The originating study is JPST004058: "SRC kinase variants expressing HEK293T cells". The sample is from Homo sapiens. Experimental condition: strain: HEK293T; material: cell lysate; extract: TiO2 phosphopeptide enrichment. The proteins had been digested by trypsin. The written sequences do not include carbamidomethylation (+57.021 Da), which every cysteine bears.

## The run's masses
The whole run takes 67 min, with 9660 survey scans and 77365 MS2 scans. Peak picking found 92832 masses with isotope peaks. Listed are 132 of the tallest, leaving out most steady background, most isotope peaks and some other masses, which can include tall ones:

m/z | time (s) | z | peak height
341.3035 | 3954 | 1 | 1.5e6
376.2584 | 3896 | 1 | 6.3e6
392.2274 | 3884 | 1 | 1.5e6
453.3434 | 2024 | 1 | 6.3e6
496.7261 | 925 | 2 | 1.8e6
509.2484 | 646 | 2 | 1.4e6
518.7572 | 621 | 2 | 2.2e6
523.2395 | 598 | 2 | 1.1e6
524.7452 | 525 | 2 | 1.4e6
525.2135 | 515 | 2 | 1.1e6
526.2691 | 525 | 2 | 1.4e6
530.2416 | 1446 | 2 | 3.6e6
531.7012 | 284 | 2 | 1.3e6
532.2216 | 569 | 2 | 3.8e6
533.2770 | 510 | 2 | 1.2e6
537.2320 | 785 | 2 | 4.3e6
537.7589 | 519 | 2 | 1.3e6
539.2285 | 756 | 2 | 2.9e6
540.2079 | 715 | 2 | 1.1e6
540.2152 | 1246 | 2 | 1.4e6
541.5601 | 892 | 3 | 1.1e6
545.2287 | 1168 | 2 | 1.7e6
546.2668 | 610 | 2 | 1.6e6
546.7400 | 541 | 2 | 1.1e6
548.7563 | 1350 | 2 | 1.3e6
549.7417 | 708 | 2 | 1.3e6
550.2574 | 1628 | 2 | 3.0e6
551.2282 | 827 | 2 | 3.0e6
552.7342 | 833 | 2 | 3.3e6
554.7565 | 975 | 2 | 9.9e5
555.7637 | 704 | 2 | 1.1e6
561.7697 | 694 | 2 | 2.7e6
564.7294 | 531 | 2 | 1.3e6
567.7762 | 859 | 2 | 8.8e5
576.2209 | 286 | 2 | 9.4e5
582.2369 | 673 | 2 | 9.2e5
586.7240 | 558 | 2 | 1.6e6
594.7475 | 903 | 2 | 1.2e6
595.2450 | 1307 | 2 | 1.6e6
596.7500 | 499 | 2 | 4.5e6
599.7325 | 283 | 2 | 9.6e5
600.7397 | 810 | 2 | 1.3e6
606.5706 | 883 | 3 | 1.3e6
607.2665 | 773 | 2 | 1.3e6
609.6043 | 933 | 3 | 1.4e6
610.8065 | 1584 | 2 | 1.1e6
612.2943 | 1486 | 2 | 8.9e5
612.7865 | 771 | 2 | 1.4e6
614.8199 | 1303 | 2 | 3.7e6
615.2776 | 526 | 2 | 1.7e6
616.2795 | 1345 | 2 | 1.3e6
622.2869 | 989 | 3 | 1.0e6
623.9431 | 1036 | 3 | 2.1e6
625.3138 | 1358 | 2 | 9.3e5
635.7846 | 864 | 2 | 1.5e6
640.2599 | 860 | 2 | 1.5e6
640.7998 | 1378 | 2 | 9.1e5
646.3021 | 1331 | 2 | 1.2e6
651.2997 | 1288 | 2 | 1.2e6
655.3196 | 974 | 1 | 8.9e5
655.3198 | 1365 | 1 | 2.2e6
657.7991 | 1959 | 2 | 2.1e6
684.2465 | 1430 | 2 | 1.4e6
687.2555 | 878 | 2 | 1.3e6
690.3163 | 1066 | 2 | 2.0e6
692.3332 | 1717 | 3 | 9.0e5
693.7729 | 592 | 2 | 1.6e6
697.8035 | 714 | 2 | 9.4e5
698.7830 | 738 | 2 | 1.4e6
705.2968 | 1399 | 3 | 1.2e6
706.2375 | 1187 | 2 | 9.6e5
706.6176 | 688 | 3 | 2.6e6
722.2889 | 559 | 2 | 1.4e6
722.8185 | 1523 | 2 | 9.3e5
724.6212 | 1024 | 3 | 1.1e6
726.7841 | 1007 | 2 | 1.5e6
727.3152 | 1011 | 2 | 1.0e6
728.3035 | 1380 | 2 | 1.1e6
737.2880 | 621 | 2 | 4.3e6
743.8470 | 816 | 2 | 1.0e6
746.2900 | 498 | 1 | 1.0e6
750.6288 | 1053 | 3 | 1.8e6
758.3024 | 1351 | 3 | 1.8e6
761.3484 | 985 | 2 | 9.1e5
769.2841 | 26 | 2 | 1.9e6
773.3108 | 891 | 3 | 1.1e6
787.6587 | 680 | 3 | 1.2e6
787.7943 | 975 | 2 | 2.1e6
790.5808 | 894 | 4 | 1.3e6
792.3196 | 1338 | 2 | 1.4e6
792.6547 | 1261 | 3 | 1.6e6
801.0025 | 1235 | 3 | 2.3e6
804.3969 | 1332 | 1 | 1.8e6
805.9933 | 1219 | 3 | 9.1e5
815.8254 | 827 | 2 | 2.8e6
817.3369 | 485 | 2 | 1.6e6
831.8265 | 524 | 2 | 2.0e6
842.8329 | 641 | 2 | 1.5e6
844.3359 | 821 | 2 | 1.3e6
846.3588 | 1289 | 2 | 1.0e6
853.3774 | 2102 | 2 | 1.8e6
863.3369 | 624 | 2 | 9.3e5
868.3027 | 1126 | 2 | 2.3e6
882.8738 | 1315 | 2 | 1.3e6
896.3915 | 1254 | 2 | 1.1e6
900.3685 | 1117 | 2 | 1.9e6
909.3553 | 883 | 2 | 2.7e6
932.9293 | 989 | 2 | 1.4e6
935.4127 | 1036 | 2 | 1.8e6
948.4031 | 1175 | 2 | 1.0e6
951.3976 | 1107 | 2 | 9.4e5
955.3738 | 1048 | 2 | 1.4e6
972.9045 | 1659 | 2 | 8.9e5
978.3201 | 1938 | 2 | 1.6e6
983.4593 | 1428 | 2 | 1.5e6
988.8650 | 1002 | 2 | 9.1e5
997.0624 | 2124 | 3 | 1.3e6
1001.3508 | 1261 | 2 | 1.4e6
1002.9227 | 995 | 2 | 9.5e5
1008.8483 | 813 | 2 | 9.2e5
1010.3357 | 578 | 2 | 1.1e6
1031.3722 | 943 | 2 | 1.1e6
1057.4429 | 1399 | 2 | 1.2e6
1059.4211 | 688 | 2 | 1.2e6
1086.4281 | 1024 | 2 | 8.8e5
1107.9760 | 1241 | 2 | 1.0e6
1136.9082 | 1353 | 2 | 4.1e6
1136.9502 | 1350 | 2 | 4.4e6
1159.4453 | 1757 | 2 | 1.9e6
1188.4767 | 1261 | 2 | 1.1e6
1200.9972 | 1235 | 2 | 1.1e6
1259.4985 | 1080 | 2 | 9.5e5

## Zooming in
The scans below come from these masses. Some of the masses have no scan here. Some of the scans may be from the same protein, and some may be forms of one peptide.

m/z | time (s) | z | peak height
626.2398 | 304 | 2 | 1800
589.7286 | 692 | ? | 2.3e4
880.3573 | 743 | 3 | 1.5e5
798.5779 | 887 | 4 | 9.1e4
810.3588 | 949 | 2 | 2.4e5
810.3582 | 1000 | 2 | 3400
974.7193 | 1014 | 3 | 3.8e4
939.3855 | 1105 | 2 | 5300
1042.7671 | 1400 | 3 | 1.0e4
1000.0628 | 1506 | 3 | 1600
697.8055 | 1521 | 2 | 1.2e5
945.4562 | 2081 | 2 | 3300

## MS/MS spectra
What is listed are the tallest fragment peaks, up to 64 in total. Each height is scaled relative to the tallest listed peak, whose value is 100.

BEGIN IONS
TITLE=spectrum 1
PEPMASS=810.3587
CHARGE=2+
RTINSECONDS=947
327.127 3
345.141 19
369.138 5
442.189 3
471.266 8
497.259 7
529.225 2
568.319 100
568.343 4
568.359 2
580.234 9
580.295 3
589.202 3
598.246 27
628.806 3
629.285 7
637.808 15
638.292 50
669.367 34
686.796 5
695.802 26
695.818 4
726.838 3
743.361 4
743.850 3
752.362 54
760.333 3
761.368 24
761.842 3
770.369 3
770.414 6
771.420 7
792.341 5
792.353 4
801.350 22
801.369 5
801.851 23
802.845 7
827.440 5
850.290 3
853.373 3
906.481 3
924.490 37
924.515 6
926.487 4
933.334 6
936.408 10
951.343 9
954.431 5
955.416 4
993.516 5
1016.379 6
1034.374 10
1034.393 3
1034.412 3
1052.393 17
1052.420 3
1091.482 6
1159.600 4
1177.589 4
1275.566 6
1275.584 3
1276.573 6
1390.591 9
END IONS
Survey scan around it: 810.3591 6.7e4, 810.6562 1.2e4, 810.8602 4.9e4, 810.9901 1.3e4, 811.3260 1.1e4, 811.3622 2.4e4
What each peak is: 471.266 (y4), 568.319 (y5 +P), 669.367 (y6 +T), 770.414 (y7 +T), 827.440 (y8 +G), 924.490 (y9 +P), 1091.482 (y10 +S[Phospho]), 1275.566 (y12 +PS), 638.292 (y12^2), 1390.591 (y13 +D), 695.802 (y13^2), 345.141 (b3 +TQD), 442.189 (b4 +P), 529.225 (b5 +S), 850.290 (b8 +S[Phospho]PG), 951.343 (b9 +T), 1052.393 (b10 +T), 906.481 (y9-18), 993.516 (y10-98), 497.259 (y10-98^2), 1177.589 (y12-98), 629.285 (y12-18^2), 686.796 (y13-18^2), 327.127 (b3-18), 598.246 (b6-98), 853.373 (b9-98), 933.334 (b9-18), 954.431 (b10-98), 1034.374 (b10-18), 1276.573 (b13-98), 761.368 (parent-98^2), 801.350 (parent-18^2), 801.851 (parent-17^2)
Peptide: TQDPSS[Phospho]PGTTPPQAR
Confidence in the match: 0.99

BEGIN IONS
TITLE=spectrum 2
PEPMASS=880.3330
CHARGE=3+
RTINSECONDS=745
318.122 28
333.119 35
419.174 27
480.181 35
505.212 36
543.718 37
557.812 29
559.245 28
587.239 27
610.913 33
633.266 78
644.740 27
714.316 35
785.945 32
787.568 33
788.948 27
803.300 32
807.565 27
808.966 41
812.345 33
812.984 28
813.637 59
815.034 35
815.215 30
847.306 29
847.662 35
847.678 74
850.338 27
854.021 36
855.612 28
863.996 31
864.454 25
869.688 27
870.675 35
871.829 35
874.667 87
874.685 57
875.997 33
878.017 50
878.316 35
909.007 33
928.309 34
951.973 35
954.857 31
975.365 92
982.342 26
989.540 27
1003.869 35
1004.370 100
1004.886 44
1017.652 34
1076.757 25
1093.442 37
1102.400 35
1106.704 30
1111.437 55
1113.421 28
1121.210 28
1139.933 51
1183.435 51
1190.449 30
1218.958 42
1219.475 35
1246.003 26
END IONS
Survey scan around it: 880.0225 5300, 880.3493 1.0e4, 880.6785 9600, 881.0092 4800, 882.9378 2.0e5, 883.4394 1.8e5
What each peak is: 543.718 (y9^2), 644.740 (y11^2 +SN[Deamidated]), 803.300 (y14^2 +EST), 975.365 (y17^2 +PSC), 1003.869 (y18^2 +G), 1139.933 (y21^2 +GSQ), 1183.435 (y22^2 +S), 1218.958 (y23^2 +A), 505.212 (b6), 633.266 (b7 +Q), 480.181 (y4-18), 1102.400 (y20-18^2), 847.678 (parent-98^3), 874.667 (parent-17^3)
Peptide: MAASGSQGPSCESTSN[Deamidated]GRHS[Phospho]AS[Phospho]SPK
Confidence in the match: 0.45

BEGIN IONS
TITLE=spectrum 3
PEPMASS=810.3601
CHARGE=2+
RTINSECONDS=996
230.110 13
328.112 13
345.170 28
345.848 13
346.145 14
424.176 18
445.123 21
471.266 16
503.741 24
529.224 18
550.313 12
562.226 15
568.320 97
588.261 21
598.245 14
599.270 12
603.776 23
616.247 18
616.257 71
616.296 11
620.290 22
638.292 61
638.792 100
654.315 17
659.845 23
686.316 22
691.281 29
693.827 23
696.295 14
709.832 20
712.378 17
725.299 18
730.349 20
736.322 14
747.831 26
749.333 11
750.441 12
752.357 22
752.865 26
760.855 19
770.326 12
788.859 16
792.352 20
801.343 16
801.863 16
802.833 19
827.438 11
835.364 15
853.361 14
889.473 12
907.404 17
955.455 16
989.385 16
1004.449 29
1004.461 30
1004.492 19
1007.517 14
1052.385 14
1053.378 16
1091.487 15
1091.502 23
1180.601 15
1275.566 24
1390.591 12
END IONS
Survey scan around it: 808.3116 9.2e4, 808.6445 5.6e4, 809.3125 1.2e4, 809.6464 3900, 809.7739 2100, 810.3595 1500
Same precursor as scan 1. A modification may sit on another residue here, which would move the fragments between the two sites. Shared peaks include that scan's b5, b10, y4, y5, y10, y12, y12^2 and y13.
What each peak is: 471.266 (y4), 568.320 (y5 +P), 749.333 (y6 +T[Phospho]), 907.404 (y8 +GT), 1004.461 (y9 +P), 1091.487 (y10 +S), 1275.566 (y12 +PS), 638.292 (y12^2), 1390.591 (y13 +D), 230.110 (b2 +TQ), 529.224 (b5 +DPS), 616.257 (b6 +S), 770.326 (b8 +PG), 1052.385 (b10 +TT[Phospho]), 328.112 (b3-17), 424.176 (b4-18), 598.245 (b6-18), 696.295 (b7-17), 853.361 (b9-18), 588.261 (a6), 801.343 (parent-18^2)
Peptide: TQDPSSPGTT[Phospho]PPQAR
Confidence in the match: 0.98

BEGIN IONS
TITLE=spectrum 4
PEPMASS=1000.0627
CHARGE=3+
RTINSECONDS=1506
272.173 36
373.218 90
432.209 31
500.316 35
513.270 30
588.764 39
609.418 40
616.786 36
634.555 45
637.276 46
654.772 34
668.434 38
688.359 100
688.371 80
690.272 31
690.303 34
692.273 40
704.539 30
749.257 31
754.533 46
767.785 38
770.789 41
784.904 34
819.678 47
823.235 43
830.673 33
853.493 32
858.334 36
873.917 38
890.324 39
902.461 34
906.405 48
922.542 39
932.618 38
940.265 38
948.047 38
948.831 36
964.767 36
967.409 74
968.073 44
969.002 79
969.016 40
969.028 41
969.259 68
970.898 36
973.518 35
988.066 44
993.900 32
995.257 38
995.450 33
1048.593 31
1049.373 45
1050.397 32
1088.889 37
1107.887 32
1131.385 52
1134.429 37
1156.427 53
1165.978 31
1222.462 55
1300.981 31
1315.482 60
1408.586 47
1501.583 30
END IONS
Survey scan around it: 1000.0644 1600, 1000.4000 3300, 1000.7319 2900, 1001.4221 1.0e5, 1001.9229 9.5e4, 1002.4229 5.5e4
What each peak is: 272.173 (y2 +PR), 373.218 (y3 +T), 688.359 (y6 +SEV), 902.461 (y8 +DV), 967.409 (parent-98^3)
Peptide: VTS[Phospho]PSSSSSSSSSDSESDDEADVSEVTPR
Confidence in the match: 0.15
Close rivals: VTSPSSSSSSSSSDSES[Phospho]DDEADVSEVTPR (prob. 0.15)
Too few site-determining ions to place the modification firmly.

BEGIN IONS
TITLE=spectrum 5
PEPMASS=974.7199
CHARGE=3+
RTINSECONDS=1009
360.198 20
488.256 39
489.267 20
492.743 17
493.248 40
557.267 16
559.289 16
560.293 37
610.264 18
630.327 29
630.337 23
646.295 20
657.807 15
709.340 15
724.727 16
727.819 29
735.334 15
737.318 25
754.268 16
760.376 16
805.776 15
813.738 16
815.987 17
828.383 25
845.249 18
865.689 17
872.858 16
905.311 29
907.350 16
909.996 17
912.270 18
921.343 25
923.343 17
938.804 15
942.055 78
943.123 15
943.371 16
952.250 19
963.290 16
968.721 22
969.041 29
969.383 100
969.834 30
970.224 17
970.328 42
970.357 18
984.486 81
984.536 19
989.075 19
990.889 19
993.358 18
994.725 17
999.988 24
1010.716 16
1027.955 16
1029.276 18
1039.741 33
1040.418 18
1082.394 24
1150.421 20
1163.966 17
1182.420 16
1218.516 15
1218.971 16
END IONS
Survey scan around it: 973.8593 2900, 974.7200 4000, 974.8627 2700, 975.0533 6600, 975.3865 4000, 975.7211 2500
What each peak is: 360.198 (y3 +QGR), 488.256 (y5 +GA), 559.289 (y6 +A), 630.327 (y7 +A), 984.486 (y10 +PQE), 492.743 (y10^2), 557.267 (y11^2 +E), 907.350 (y25^3), 845.249 (b8), 905.311 (b16^2), 969.834 (b17^2 +E), 1082.394 (b19^2 +PQ), 1182.420 (b21^2 +EA), 969.383 (b18-98^2), 942.055 (parent-98^3), 968.721 (parent-18^3), 969.041 (parent-17^3), 970.328 (b17^2 iso1)
Peptide: TTES[Phospho]GSDSES[Phospho]KPDQEAEPQEAAGAQGR
Confidence in the match: 0.10
Close rivals: TTES[Phospho]GSDS[Phospho]ESKPDQEAEPQEAAGAQGR (prob. 0.10); T[Phospho]TESGSDSES[Phospho]KPDQEAEPQEAAGAQGR (prob. 0.10); TTESGS[Phospho]DSES[Phospho]KPDQEAEPQEAAGAQGR (prob. 0.10)
Too few site-determining ions to place the modification firmly.

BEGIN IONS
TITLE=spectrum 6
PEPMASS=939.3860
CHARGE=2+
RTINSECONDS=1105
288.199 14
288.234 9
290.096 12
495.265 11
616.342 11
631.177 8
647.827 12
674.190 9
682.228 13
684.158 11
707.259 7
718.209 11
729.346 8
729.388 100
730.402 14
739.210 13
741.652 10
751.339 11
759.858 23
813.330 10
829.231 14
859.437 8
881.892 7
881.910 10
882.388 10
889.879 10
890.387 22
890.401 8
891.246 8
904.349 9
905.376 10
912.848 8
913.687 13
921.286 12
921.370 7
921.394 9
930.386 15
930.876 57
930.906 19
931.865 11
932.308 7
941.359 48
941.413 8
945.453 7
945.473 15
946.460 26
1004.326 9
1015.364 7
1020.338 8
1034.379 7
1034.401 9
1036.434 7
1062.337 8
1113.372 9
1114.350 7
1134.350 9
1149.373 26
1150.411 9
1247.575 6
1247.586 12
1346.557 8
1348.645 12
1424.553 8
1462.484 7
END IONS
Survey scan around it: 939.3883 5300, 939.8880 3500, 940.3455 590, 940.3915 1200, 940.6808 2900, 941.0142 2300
What each peak is: 288.199 (y2 +LR), 729.388 (y6), 945.473 (y8 +SE), 1247.586 (y11 +SSQ), 1348.645 (y12 +T), 631.177 (b5), 718.209 (b6 +S), 1020.338 (b9 +SQS), 1149.373 (b10 +E), 1462.484 (b13 +PSE), 759.858 (y14-98^2), 707.259 (b7-98), 890.401 (parent-98^2), 930.386 (parent-18^2), 930.876 (parent-17^2)
Peptide: CTS[Phospho]TTSSQSEPSEQLR
Confidence in the match: 0.45
Close rivals: CTST[Phospho]TSSQSEPSEQLR (prob. 0.35); CT[Phospho]STTSSQSEPSEQLR (prob. 0.10); CTSTT[Phospho]SSQSEPSEQLR (prob. 0.10)
Too few site-determining ions to place the modification firmly.

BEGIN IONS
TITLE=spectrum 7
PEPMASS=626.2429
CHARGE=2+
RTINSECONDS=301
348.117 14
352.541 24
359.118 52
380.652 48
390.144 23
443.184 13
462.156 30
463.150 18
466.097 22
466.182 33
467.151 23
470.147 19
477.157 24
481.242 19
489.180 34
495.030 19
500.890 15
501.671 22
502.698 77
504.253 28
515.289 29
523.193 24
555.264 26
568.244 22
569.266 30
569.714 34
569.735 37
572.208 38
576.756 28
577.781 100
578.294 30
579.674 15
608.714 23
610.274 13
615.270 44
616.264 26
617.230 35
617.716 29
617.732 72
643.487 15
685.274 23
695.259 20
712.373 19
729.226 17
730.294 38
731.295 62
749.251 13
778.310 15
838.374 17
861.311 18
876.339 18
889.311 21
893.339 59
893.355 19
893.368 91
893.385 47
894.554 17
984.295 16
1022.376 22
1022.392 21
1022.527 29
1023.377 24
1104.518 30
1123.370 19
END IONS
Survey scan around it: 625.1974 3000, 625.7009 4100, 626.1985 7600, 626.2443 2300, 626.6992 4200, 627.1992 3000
What each peak is: 615.270 (y5), 730.294 (y6 +D), 893.355 (y7 +Y), 1022.392 (y8 +E), 359.118 (b4), 876.339 (y7-17), 502.698 (y8-18^2), 617.230 (parent-18^2), 617.732 (parent-17^2)
Peptide: GGDEYDNHCGK
Confidence in the match: 0.90

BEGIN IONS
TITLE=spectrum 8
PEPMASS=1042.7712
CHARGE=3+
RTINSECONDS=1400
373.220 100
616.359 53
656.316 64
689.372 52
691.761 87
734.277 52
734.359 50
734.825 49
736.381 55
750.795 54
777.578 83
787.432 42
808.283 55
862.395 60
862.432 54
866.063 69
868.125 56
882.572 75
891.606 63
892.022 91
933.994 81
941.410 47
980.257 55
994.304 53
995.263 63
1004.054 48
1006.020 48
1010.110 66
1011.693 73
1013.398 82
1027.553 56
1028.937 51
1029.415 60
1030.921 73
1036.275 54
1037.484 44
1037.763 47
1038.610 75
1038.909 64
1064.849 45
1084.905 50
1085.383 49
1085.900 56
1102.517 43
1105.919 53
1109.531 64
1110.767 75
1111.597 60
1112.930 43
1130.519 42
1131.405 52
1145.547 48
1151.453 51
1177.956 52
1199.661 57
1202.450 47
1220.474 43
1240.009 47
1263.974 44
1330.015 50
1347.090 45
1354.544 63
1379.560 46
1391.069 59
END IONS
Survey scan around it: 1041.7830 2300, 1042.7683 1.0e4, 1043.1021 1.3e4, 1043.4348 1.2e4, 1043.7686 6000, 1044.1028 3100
What each peak is: -
Peptide: unidentified

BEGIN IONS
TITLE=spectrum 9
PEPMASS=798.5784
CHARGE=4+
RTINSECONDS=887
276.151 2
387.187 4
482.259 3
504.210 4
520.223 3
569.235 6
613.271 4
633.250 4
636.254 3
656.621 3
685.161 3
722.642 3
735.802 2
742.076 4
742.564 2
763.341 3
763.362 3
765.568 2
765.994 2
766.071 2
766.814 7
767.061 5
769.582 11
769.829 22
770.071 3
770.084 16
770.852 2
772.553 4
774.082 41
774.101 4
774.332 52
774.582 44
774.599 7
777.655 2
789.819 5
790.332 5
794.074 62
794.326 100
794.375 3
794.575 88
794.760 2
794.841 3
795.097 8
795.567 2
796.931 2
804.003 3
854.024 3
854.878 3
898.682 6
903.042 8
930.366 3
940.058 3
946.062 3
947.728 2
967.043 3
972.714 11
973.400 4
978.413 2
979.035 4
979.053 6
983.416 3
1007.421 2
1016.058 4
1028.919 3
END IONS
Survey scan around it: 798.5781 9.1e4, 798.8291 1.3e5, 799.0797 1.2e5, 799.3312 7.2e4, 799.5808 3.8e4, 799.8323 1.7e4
What each peak is: -
Peptide: no reliable match

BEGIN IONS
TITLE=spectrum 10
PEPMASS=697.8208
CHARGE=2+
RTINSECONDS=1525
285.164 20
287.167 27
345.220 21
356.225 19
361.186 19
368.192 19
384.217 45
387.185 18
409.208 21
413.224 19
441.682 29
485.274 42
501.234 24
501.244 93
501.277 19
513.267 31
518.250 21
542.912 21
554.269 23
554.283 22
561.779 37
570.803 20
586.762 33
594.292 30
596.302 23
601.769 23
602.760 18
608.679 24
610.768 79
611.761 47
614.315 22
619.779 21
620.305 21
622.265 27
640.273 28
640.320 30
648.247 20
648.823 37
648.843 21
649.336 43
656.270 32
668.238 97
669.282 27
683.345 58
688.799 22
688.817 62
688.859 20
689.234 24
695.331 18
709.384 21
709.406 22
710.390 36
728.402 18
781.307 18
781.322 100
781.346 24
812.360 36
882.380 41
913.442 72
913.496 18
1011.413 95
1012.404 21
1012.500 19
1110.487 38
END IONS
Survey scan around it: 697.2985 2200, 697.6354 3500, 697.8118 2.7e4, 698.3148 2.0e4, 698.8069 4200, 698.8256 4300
What each peak is: 501.244 (y5), 668.238 (y6 +S[Phospho]), 781.322 (y7 +I), 882.380 (y8 +T), 441.682 (y8^2), 1011.413 (y9 +E), 1110.487 (y10 +V), 619.779 (y11^2 +Q), 384.217 (b4), 513.267 (b5 +E), 614.315 (b6 +T), 683.345 (y7-98), 913.442 (y9-98), 1012.500 (y10-98), 610.768 (y11-18^2), 596.302 (b6-18), 709.384 (b7-18), 485.274 (a5), 648.823 (parent-98^2), 688.817 (parent-18^2)
Peptide: GVQVETIS[Phospho]PGDGR
Confidence in the match: 0.99

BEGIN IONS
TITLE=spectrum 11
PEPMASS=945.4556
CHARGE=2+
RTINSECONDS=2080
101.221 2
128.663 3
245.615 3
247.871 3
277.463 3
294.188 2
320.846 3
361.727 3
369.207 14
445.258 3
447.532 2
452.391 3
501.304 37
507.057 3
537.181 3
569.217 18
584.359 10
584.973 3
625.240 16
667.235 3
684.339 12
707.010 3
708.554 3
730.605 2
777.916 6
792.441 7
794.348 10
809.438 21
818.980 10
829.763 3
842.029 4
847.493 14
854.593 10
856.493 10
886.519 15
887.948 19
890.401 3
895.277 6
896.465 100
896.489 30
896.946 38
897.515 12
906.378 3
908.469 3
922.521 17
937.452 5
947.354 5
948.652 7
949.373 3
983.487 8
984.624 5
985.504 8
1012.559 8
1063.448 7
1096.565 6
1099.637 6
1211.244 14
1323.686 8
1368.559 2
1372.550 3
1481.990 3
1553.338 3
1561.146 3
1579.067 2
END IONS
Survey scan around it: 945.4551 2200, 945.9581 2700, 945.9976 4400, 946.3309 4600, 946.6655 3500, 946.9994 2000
What each peak is: 501.304 (y4), 983.487 (y8), 1096.565 (y9 +I), 1323.686 (y11 +NL), 794.348 (b7), 809.438 (b8-98), 890.401 (b8-17), 896.465 (parent-98^2)
Peptide: GIS[Phospho]QTNLITTVT[Phospho]PEKK
Confidence in the match: 0.55
Close rivals: GISQT[Phospho]NLITTVT[Phospho]PEKK (prob. 0.10); GIS[Phospho]QTNLITT[Phospho]VTPEKK (prob. 0.10); GIS[Phospho]QTNLIT[Phospho]TVTPEKK (prob. 0.05)
Too few site-determining ions to place the modification firmly.

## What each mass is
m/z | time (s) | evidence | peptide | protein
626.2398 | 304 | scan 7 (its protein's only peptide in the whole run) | GGDEYDNHCGK | M6PR (rests on one peptide)
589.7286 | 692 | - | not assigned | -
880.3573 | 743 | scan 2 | MAASGSQGPSCESTSN[Deamidated]GRHS[Phospho]AS[Phospho]SPK (only a guess) | RAD54L2, if the peptide is right
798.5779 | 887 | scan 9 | not assigned | -
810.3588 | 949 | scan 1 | TQDPSS[Phospho]PGTTPPQAR | CHAF1B
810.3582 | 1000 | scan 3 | TQDPSSPGTT[Phospho]PPQAR | CHAF1B
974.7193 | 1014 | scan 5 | TTES[Phospho]GSDSES[Phospho]KPDQEAEPQEAAGAQGR (only a guess) | EPB41L3, if the peptide is right
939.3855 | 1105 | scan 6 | CTS[Phospho]TTSSQSEPSEQLR (site uncertain) | RAD54L2
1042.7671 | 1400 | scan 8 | not assigned | -
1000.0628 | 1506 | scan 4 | VTS[Phospho]PSSSSSSSSSDSESDDEADVSEVTPR (only a guess) | NDUFV3, if the peptide is right
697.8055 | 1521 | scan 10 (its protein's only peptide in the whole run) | GVQVETIS[Phospho]PGDGR | FKBP1A (rests on one peptide)
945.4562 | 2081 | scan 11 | GIS[Phospho]QTNLITTVT[Phospho]PEKK (site uncertain) | EPB41L3